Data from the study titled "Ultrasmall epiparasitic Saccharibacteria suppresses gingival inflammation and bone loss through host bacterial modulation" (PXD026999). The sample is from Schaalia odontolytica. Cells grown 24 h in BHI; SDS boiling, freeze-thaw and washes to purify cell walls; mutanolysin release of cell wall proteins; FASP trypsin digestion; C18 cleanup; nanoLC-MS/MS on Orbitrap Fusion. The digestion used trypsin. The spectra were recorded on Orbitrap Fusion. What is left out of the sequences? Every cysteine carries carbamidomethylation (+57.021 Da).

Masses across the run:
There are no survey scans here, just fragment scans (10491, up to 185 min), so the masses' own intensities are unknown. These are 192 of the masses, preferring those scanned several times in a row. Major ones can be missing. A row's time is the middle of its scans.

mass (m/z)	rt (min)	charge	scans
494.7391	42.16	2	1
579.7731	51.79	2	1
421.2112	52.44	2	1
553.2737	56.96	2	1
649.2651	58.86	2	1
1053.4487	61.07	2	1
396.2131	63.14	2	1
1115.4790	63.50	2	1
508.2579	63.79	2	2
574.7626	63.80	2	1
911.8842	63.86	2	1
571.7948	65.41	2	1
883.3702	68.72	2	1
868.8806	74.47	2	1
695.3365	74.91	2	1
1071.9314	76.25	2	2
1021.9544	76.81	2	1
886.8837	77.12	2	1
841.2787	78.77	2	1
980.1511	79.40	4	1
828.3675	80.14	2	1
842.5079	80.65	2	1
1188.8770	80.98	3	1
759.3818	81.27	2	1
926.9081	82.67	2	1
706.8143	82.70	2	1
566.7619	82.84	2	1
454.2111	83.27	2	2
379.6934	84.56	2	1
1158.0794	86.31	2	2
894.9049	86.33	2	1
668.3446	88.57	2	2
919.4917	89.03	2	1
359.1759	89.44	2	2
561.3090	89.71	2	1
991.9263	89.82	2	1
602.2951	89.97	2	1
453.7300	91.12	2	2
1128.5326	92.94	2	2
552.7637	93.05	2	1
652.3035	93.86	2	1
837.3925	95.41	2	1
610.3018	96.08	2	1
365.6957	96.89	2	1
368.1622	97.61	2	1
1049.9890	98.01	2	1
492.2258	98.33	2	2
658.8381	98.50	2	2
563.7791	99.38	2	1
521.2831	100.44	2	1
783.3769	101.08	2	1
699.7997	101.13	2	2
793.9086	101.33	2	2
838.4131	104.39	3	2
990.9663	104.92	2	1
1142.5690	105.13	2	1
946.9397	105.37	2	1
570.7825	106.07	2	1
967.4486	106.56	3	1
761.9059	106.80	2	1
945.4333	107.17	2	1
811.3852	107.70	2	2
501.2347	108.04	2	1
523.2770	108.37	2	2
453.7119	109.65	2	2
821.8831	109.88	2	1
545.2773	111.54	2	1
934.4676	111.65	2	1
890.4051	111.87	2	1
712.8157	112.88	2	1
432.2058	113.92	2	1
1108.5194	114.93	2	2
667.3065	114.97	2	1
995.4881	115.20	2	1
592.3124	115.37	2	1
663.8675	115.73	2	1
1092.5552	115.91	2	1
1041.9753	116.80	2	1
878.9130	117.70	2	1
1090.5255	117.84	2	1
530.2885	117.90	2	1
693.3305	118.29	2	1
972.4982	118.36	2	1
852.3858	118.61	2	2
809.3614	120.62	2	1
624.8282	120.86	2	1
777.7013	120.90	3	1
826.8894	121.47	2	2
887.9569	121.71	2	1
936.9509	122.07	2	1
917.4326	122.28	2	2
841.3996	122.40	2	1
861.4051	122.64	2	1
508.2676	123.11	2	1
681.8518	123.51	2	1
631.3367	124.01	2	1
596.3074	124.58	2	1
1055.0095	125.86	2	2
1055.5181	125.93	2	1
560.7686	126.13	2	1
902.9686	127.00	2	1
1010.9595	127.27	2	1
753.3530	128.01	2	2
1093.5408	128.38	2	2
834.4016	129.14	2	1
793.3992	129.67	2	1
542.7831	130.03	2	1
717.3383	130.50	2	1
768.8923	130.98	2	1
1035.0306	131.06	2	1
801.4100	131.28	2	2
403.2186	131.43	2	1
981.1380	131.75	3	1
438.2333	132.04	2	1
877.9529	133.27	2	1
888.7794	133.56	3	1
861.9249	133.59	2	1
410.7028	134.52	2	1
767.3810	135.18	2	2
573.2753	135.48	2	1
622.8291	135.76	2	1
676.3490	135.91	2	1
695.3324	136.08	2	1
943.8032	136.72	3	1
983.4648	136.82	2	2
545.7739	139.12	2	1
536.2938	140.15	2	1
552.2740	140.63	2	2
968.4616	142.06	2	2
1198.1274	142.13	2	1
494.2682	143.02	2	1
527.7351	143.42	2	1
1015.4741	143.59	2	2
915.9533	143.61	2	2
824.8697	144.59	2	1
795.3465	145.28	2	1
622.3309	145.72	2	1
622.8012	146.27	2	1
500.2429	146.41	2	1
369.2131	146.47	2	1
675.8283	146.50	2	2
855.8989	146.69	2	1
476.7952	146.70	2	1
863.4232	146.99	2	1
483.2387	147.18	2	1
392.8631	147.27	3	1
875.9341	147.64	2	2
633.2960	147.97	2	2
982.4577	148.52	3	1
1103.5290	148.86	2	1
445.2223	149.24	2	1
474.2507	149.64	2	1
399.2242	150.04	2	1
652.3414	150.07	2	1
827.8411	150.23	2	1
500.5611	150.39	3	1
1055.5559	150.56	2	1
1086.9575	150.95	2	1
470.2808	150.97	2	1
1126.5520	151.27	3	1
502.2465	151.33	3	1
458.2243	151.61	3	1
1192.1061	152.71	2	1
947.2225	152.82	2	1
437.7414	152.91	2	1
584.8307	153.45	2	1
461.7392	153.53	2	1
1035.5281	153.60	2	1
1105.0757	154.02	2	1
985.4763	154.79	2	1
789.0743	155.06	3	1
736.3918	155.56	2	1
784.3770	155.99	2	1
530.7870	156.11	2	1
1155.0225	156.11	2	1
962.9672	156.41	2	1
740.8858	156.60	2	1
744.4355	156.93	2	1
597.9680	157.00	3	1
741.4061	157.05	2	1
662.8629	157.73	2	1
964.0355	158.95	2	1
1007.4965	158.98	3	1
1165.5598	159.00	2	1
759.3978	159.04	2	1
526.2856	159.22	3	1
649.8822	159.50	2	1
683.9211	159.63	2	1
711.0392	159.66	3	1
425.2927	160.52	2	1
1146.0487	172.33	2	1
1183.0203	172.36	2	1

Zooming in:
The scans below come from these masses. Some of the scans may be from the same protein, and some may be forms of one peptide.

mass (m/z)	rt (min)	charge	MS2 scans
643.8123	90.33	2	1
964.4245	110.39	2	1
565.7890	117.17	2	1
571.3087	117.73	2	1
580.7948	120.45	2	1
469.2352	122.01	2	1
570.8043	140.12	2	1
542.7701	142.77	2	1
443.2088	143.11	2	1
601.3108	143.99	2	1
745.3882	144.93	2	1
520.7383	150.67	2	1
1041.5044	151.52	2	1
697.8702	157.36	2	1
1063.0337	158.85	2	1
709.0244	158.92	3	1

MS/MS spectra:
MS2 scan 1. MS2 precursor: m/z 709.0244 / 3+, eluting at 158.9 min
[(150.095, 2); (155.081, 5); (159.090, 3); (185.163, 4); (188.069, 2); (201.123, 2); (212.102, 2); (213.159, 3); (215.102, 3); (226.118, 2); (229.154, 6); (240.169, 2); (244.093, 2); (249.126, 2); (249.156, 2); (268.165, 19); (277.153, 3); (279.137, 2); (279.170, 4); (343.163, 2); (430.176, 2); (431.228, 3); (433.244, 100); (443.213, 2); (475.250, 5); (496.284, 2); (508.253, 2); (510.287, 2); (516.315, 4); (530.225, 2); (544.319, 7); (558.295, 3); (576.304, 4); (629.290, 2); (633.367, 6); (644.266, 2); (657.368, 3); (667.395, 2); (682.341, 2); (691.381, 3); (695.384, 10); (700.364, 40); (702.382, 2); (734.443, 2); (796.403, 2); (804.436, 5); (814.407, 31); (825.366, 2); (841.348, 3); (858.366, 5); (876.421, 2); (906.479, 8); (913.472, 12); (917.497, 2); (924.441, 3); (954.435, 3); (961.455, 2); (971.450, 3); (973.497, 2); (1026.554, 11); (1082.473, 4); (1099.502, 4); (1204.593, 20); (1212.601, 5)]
Match: VDLDWDNLQLVNPQGAEAK
Estimated confidence: very high
From: Peptidase (APY09_08405, A0A0V8RQV0)
Identified fragments: 700.364 y7, 814.407 y8, 913.472 y9, 1026.554 y10, 475.250 y5, 858.366 b7, 1212.601 b10, 1082.473 b9-17, 1099.502 b9, 691.381 y13^2, 971.450 b8, 215.102 b2, 841.348 b7-17, 159.090 W immonium, 954.435 b8-17, 682.341 y7-18, 796.403 y8-18, 629.290 b5, 201.123 y2-17, 443.213 b4, 343.163 internal DNL, 530.225 internal DLDW

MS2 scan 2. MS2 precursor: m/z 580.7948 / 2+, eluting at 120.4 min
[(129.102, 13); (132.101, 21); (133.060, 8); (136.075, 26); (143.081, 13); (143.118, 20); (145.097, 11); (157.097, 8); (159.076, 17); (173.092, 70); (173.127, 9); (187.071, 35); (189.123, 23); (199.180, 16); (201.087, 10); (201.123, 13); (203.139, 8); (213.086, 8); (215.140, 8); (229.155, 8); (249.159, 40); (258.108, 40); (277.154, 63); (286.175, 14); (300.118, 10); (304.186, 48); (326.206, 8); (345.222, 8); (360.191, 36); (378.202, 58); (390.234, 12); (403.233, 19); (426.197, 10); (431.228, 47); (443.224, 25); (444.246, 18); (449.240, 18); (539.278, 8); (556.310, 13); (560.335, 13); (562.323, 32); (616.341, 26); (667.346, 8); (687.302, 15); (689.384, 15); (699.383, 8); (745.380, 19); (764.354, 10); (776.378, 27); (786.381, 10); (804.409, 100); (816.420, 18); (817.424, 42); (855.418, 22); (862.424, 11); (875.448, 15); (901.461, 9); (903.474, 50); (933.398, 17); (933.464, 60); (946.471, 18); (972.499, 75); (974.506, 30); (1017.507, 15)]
Match: DAAVDEAVAATK
Estimated confidence: very high
From: Phosphate acetyltransferase (APY09_00590, A0A0V8RXV1)
Identified fragments: 804.409 y8, 903.474 y9, 258.108 b3, 187.071 b2, 974.506 y10, 159.076 a2, 689.384 y7, 129.102 y1-18, 560.335 y6, 390.234 y4

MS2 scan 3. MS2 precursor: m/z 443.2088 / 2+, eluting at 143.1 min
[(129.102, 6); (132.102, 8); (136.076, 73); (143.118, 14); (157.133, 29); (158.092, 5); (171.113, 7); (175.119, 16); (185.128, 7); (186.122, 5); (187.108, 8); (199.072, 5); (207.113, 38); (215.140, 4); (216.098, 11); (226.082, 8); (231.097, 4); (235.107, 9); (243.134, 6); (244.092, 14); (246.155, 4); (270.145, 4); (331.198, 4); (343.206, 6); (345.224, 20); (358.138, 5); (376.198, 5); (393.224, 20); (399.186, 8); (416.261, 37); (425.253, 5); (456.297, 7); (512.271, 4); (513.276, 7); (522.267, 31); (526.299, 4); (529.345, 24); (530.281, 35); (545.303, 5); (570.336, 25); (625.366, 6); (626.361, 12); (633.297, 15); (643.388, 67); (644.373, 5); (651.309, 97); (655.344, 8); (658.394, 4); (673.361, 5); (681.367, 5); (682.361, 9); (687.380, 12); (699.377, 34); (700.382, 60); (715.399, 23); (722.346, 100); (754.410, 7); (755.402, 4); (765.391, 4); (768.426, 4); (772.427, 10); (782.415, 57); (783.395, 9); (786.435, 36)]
Match: YAEEFAR
Estimated confidence: very high
From: Phosphate acetyltransferase (APY09_00590, A0A0V8RXV1)
Identified fragments: 722.346 y6, 651.309 y5, 136.076 Y immonium, 207.113 a2, 522.267 y4, 393.224 y3, 175.119 y1, 633.297 y5-18, 235.107 b2, 376.198 y3-17, 158.092 y1-17, 246.155 y2

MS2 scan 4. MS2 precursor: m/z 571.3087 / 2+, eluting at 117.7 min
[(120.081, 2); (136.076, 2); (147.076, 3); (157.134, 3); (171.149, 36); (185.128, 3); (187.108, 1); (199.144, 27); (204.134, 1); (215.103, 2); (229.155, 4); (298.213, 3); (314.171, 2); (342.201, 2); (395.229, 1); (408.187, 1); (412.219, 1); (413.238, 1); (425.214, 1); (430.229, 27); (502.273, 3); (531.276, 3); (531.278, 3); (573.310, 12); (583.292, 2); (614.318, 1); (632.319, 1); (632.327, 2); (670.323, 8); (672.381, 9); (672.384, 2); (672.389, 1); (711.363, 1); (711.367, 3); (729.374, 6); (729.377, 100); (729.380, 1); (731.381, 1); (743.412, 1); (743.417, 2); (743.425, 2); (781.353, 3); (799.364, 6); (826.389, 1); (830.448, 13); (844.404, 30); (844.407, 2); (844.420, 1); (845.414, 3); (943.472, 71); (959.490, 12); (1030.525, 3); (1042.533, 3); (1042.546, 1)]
Match: VVVDPTTPEGK
Estimated confidence: very high
From: Peptidase (APY09_08405, A0A0V8RQV0)
Identified fragments: 729.377 y7, 943.472 y9, 171.149 a2, 844.404 y8, 199.144 b2, 430.229 y4, 845.414 y8 M+1, 298.213 b3, 711.367 y7-18, 531.278 y5, 314.171 internal VVD, 632.327 y6, 215.103 internal VD, 395.229 b4-18, 1042.546 y10, 187.108 y2-17, 614.318 y6-18, 412.219 y4-18, 413.238 b4, 204.134 y2, 826.389 y8-18

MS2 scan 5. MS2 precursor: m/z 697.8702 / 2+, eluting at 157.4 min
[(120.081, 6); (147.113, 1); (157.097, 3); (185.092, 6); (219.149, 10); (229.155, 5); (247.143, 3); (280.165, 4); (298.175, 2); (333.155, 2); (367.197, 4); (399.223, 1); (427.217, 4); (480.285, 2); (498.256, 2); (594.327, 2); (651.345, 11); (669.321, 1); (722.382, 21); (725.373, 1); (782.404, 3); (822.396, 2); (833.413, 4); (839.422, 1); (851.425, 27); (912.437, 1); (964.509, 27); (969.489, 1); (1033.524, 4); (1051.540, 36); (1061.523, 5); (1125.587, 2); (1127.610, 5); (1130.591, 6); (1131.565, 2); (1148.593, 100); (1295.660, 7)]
Match: VFPSLEAGNIGYK
Estimated confidence: very high
From: Phosphate acetyltransferase (APY09_00590, A0A0V8RXV1)
Identified fragments: 1148.593 y11, 1051.540 y10, 964.509 y9, 851.425 y8, 722.382 y7, 651.345 y6, 219.149 a2, 1295.660 y12, 120.081 F immonium, 185.092 internal PS, 1130.591 y11-18, 427.217 internal PSLE, 367.197 y3, 280.165 internal PSL-18, 1033.524 y10-18, 833.413 y8-18, 247.143 b2, 157.097 internal PS-28, 298.175 internal PSL, 480.285 y4, 594.327 y5, 1131.565 y11-17, 498.256 internal PSLEA, 147.113 y1

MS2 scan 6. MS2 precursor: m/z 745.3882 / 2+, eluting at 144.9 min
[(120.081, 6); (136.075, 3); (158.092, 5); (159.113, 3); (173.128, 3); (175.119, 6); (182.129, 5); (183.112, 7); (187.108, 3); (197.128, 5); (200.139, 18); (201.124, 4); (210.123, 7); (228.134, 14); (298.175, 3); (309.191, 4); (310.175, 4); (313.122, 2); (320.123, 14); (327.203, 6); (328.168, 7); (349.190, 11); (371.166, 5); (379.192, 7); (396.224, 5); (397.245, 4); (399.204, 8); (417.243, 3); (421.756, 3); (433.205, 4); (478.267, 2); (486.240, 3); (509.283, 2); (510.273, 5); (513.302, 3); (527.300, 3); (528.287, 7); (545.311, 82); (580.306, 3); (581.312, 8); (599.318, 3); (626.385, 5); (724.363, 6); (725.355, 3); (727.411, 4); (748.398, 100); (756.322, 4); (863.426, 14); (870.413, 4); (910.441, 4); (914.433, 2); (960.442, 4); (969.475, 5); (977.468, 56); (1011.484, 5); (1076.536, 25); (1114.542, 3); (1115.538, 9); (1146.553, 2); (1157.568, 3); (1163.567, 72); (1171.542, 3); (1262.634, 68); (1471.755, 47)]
Match: QVVSVNDPAYLER
Estimated confidence: very high
From: Phosphate acetyltransferase (APY09_00590, A0A0V8RXV1)
Identified fragments: 748.398 y6, 1163.567 y10, 1262.634 y11, 977.468 y8, 1076.536 y9, 200.139 a2, 228.134 b2, 863.426 y7, 210.123 b2-18, 724.363 b7-18, 327.203 b3, 175.119 y1, 396.224 b4-18, 158.092 y1-17, 309.191 b3-18, 310.175 b3-17, 960.442 y8-17, 187.108 internal VS, 136.075 Y immonium, 159.113 internal VS-28, 580.306 y4, 417.243 y3, 513.302 b5, 1146.553 y10-17

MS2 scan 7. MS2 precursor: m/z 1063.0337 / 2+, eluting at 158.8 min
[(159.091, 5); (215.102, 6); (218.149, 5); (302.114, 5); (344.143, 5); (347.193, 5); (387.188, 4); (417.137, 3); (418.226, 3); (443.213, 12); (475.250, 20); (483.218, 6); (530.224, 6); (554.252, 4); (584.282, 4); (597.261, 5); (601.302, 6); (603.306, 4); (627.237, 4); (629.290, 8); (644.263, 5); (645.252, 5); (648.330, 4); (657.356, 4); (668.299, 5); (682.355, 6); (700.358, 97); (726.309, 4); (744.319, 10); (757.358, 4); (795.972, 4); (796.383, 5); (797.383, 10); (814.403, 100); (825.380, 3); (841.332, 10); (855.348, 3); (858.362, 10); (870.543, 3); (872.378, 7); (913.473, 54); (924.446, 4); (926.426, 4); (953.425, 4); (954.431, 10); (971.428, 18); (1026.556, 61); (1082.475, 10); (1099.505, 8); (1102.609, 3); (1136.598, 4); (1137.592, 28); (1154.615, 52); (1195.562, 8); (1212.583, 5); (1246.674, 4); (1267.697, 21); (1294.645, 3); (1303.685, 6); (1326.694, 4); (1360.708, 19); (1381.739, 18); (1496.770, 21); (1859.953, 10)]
The same neutral mass as scan 1, in a different charge state and at about the same time. The peaks in common include scan 1's b7, b9, b10, y5, y7, y8, y9 and y10.
Match: VDLDWDNLQLVNPQGAEAK
Estimated confidence: very high
From: Peptidase (APY09_08405, A0A0V8RQV0)
Identified fragments: 814.403 y8, 700.358 y7, 1026.556 y10, 913.473 y9, 1154.615 y11, 1137.592 y11-17, 1496.770 y14, 1267.697 y12, 475.250 y5, 1381.739 y13, 443.213 b4, 797.383 y8-17, 1082.475 b9-17, 841.332 b7-17, 744.319 b6, 858.362 b7, 1099.505 b9, 629.290 b5, 1195.562 b10-17, 215.102 b2, 682.355 y7-18, 483.218 internal PQGAE, 530.224 internal DLDW, 159.091 W immonium, 1212.583 b10, 302.114 internal DW, 218.149 y2, 344.143 internal DLD, 347.193 y3, 1136.598 y11-18, 554.252 internal PQGAEA, 726.309 b6-18, 603.306 y6, 953.425 b8-18, 418.226 y4, 417.137 internal DWD

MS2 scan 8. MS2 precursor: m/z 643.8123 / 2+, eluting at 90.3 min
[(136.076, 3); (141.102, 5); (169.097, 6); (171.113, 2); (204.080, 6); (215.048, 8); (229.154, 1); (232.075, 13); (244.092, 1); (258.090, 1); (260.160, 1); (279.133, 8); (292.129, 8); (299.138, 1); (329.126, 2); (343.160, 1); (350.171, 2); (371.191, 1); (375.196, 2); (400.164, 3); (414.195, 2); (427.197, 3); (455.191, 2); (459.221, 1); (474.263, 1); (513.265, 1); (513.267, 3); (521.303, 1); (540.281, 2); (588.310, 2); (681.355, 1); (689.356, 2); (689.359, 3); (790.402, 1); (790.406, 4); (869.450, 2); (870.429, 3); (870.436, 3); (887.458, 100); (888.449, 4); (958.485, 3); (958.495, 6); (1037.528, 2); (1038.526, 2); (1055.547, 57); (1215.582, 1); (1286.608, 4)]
Match: ACPAPTTNVNNK
Estimated confidence: very high
From: Peptidase (APY09_08405, A0A0V8RQV0)
Identified fragments: 887.458 y8, 1055.547 y10, 232.075 b2, 958.495 y9, 204.080 a2, 169.097 internal PA, 141.102 internal PA-28, 1286.608 parent, 790.406 y7, 870.429 y8-17, 513.267 internal PTTNV, 400.164 b4, 1038.526 y10-17, 329.126 b3, 1037.528 y10-18, 375.196 y3, 689.356 y6, 869.450 y8-18, 588.310 y5, 414.195 internal PTTN, 1215.582 y11, 371.191 internal APTT, 258.090 internal CP, 474.263 y4

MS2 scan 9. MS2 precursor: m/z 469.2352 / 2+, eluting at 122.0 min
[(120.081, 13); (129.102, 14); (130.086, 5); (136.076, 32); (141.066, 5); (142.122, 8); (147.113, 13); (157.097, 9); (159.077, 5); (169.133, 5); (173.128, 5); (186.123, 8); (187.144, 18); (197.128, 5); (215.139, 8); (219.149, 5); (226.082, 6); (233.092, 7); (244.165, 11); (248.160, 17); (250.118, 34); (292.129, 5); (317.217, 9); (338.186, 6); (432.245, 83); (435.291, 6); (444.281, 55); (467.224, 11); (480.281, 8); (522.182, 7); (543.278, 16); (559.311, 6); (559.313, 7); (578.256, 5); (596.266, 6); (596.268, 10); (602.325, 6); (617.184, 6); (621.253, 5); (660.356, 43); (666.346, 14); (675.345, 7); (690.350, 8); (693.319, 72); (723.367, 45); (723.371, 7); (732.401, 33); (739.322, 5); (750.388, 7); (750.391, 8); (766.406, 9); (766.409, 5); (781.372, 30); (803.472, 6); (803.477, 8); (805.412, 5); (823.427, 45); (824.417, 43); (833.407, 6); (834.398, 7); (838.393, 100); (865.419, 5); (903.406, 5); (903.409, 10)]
Match: VGDADYVAK
Estimated confidence: very high
From: Phosphate acetyltransferase (APY09_00590, A0A0V8RXV1)
Identified fragments: 838.393 y8, 136.076 Y immonium, 781.372 y7, 666.346 y6, 129.102 a2, 147.113 y1, 317.217 y3, 157.097 b2, 480.281 y4, 130.086 y1-17, 621.253 b6

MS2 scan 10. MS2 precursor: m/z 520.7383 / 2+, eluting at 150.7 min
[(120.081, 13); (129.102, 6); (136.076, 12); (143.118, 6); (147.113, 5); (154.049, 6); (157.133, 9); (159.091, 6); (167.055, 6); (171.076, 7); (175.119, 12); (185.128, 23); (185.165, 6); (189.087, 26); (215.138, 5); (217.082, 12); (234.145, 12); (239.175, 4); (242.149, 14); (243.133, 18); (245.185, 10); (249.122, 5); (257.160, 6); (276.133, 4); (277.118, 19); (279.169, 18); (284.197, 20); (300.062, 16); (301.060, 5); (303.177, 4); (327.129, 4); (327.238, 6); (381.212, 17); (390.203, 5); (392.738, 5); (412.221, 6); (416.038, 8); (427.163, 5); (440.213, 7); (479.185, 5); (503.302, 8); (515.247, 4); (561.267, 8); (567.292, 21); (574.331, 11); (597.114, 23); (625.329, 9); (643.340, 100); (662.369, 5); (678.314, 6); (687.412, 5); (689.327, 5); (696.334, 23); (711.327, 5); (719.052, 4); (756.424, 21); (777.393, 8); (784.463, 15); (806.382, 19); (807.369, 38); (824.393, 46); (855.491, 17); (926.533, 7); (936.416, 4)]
Match: SEQEWFSK
Estimated confidence: very high
From: Molecular chaperone DnaJ (APY09_01505, A0A0V8RYP2)
Identified fragments: 824.393 y6, 807.369 y6-17, 189.087 a2, 696.334 y5, 567.292 y4, 806.382 y6-18, 381.212 y3, 120.081 F immonium, 217.082 b2, 234.145 y2, 129.102 y1-18, 159.091 W immonium, 147.113 y1, 936.416 y7-17, 327.129 b3-18

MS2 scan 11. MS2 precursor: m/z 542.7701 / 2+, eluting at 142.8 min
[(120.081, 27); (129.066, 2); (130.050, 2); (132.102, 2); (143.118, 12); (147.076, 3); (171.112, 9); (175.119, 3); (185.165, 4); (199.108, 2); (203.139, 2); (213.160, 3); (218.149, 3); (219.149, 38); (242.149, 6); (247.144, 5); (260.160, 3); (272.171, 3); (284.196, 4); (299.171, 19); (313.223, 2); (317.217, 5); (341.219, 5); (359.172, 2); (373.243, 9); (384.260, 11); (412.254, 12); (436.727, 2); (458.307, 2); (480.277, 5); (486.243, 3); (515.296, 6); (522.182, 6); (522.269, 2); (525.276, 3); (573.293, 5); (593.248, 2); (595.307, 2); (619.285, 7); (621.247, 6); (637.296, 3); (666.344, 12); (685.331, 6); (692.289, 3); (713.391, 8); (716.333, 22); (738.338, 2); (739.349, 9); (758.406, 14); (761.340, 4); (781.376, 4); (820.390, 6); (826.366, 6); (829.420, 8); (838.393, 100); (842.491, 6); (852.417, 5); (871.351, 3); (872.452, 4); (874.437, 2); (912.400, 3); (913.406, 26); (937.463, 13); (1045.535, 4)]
Relative to scan 9, the neutral mass is about 147.07 Da heavier. Recurring here: scan 9's y3, y4, y6, y7 and y8.
Match: FVGDADYVAK
Estimated confidence: very high
From: Phosphate acetyltransferase (APY09_00590, A0A0V8RXV1)
Identified fragments: 838.393 y8, 219.149 a2, 120.081 F immonium, 937.463 y9, 143.118 internal VA-28, 666.344 y6, 171.112 internal VA, 820.390 y8-18, 247.144 b2, 317.217 y3, 480.277 y4, 781.376 y7, 218.149 y2, 595.307 y5

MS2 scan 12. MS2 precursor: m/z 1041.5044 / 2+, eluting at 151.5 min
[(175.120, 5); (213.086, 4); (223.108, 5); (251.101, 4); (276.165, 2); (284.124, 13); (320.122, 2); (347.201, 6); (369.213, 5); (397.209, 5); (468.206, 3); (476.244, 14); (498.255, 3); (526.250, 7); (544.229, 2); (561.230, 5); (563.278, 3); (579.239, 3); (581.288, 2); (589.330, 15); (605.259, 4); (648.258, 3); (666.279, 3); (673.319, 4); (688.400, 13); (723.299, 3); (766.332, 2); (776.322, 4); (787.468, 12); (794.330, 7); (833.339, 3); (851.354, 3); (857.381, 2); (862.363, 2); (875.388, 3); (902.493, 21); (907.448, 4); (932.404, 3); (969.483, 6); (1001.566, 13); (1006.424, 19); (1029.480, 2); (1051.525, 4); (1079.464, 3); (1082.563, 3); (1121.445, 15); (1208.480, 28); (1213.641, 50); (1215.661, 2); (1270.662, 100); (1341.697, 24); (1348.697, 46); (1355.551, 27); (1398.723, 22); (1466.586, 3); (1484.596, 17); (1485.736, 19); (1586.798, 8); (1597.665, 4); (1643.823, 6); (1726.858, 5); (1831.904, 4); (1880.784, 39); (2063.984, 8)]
Match: SYSTGTSGAGPDVDVVIEATR
Estimated confidence: very high
From: Phosphate acetyltransferase (APY09_00590, A0A0V8RXV1)
Identified fragments: 1270.662 y12, 1213.641 y11, 1341.697 y13, 1398.723 y14, 902.493 y8, 1485.736 y15, 589.330 y5, 476.244 y4, 688.400 y6, 1001.566 y9, 787.468 y7, 1586.798 y16, 794.330 b9-18, 526.250 internal PDVDV, 347.201 y3, 1643.823 y17, 175.120 y1, 223.108 a2, 1726.858 y18-18, 213.086 internal PD, 251.101 b2, 1831.904 y19, 907.448 y19-18^2, 723.299 b8-18, 579.239 b6-18, 666.279 b7-18, 851.354 b10-18, 276.165 y2, 320.122 b3-18

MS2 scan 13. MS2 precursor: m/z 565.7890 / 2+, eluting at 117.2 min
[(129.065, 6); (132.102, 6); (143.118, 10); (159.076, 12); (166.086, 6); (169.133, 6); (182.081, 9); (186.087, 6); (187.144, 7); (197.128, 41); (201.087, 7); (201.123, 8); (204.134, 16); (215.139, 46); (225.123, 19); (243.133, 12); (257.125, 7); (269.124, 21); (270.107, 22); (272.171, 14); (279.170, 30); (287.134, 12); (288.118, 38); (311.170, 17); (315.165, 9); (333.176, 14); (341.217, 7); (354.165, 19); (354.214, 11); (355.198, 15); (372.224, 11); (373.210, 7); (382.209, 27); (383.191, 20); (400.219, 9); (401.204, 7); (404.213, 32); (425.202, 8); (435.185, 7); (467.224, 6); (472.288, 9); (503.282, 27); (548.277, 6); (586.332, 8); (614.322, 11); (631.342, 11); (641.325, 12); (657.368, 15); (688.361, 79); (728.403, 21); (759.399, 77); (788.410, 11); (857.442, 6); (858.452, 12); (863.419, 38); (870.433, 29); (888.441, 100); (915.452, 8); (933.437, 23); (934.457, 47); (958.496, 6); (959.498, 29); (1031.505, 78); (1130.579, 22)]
Match: VPAGSSSGAEIR
Estimated confidence: very low
From: Molecular chaperone DnaJ (APY09_01505, A0A0V8RYP2), if the peptide is right
Identified fragments: 1031.505 y11, 934.457 y10, 197.128 b2, 863.419 y9, 1130.579 parent, 614.322 y6-18, 400.219 y3-17, 169.133 a2

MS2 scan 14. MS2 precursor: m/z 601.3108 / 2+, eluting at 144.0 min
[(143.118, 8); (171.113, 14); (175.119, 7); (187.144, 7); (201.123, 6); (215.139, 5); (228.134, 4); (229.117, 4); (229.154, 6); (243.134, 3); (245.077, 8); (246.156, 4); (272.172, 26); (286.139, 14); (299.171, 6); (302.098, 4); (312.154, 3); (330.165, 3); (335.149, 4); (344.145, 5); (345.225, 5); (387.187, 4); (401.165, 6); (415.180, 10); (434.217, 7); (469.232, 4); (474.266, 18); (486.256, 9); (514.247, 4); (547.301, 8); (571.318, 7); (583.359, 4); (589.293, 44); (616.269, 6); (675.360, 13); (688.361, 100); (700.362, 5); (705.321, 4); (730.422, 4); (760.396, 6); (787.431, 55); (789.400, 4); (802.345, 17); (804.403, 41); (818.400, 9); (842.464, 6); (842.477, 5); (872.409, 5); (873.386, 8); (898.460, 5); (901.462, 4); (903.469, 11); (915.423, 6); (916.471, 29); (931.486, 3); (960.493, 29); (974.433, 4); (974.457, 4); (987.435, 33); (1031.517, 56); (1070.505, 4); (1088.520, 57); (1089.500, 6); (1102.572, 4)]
Match: LGDEVVDEVAR
Estimated confidence: high
From: Glutamine amidotransferase (APY09_05130, A0A0V8RSE1)
Identified fragments: 688.361 y6, 1088.520 y10, 787.431 y7, 589.293 y5, 916.471 y8, 474.266 y4, 171.113 b2, 286.139 b3, 415.180 b4, 486.256 a5, 245.077 internal DE, 143.118 a2, 175.119 y1, 201.123 internal EV-28, 401.165 internal GDEV, 898.460 y8-18, 344.145 internal DEV, 345.225 y3, 387.187 a4, 229.117 internal EV, 302.098 internal GDE, 246.156 y2, 1070.505 y10-18, 514.247 b5

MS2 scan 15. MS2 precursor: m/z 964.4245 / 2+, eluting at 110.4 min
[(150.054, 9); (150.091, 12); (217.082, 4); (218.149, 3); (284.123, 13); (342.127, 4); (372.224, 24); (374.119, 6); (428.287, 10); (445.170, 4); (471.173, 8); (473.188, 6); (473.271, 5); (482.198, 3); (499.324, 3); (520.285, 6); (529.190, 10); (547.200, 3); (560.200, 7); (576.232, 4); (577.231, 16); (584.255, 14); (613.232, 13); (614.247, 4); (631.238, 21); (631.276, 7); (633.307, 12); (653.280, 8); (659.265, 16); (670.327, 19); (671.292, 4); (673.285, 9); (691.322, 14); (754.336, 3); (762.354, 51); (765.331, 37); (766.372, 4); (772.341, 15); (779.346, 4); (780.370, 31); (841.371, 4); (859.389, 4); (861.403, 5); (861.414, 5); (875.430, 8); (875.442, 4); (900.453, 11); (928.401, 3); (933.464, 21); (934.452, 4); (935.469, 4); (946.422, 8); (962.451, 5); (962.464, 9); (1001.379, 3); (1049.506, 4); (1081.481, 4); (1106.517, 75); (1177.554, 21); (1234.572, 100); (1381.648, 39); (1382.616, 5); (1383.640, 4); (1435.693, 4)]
Match: DTSN[+0.9840]GAFGAGSTVECTPQK
Estimated confidence: high
From: Peptidase (APY09_08405, A0A0V8RQV0)
Identified fragments: 1234.572 y12, 1106.517 y10, 762.354 y6, 1381.648 y13, 372.224 y3, 1177.554 y11, 691.322 y13^2, 633.307 y5, 529.190 b6-18, 962.464 y8, 861.414 y7, 473.271 y4, 1049.506 y9, 217.082 b2, 547.200 b6

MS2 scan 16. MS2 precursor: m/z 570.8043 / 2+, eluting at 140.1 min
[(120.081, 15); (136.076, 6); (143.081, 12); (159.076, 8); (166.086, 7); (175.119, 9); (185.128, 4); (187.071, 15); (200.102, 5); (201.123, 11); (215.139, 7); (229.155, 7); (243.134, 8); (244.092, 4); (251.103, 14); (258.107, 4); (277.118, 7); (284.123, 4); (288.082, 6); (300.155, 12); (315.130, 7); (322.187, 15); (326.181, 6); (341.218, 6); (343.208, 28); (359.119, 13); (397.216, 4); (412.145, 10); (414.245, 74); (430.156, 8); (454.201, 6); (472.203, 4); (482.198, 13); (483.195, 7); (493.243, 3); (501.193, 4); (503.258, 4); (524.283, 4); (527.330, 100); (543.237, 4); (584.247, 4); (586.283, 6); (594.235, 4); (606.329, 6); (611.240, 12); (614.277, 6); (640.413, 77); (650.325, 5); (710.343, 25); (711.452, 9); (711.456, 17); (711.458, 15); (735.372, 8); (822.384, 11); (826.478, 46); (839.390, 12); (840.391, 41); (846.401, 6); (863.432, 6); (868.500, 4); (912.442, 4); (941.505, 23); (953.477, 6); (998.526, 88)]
Match: AAGDDALIAPAR
Estimated confidence: very high
From: Phosphate acetyltransferase (APY09_00590, A0A0V8RXV1)
Identified fragments: 527.330 y5, 998.526 y10, 640.413 y6, 414.245 y4, 826.478 y8, 343.208 y3, 941.505 y9, 187.071 internal DA, 359.119 internal AGDD, 300.155 internal DAL, 143.081 b2, 412.145 b5-18, 711.452 y7, 175.119 y1, 430.156 b5, 159.076 internal DA-28, 315.130 b4, 326.181 y3-17, 288.082 internal GDD, 586.283 a7, 614.277 b7, 200.102 b3, 397.216 y4-17, 185.128 internal AL, 244.092 internal AGD, 501.193 b6

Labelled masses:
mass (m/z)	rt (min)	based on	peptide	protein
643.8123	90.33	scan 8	ACPAPTTNVNNK	Peptidase (A0A0V8RQV0)
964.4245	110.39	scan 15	DTSN[+0.9840]GAFGAGSTVECTPQK	Peptidase (A0A0V8RQV0)
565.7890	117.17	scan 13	VPAGSSSGAEIR (only a guess)	Molecular chaperone DnaJ (A0A0V8RYP2), if the peptide is right
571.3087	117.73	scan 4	VVVDPTTPEGK	Peptidase (A0A0V8RQV0)
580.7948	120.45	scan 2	DAAVDEAVAATK	Phosphate acetyltransferase (A0A0V8RXV1)
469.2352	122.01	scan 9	VGDADYVAK	Phosphate acetyltransferase (A0A0V8RXV1)
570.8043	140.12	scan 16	AAGDDALIAPAR	Phosphate acetyltransferase (A0A0V8RXV1)
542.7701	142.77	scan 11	FVGDADYVAK	Phosphate acetyltransferase (A0A0V8RXV1)
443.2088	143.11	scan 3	YAEEFAR	Phosphate acetyltransferase (A0A0V8RXV1)
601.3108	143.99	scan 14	LGDEVVDEVAR	Glutamine amidotransferase (A0A0V8RSE1)
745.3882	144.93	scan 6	QVVSVNDPAYLER	Phosphate acetyltransferase (A0A0V8RXV1)
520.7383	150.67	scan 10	SEQEWFSK	Molecular chaperone DnaJ (A0A0V8RYP2)
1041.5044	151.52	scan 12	SYSTGTSGAGPDVDVVIEATR	Phosphate acetyltransferase (A0A0V8RXV1)
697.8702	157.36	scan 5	VFPSLEAGNIGYK	Phosphate acetyltransferase (A0A0V8RXV1)
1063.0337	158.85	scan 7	VDLDWDNLQLVNPQGAEAK	Peptidase (A0A0V8RQV0)
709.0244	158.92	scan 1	VDLDWDNLQLVNPQGAEAK	Peptidase (A0A0V8RQV0)

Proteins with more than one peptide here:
- Scans 1, 4, 7, 8 and 15: 4 peptides of Peptidase (APY09_08405, A0A0V8RQV0). These scans cover residues 40-70, 265-275 and 280-298 of its 640 residues.
- Scans 2, 3, 5, 6, 9, 11, 12 and 16: 8 peptides of Phosphate acetyltransferase (APY09_00590, A0A0V8RXV1). These scans cover residues 59-70, 213-222, 235-254, 370-390, 408-419 and 433-445 of its 492 residues.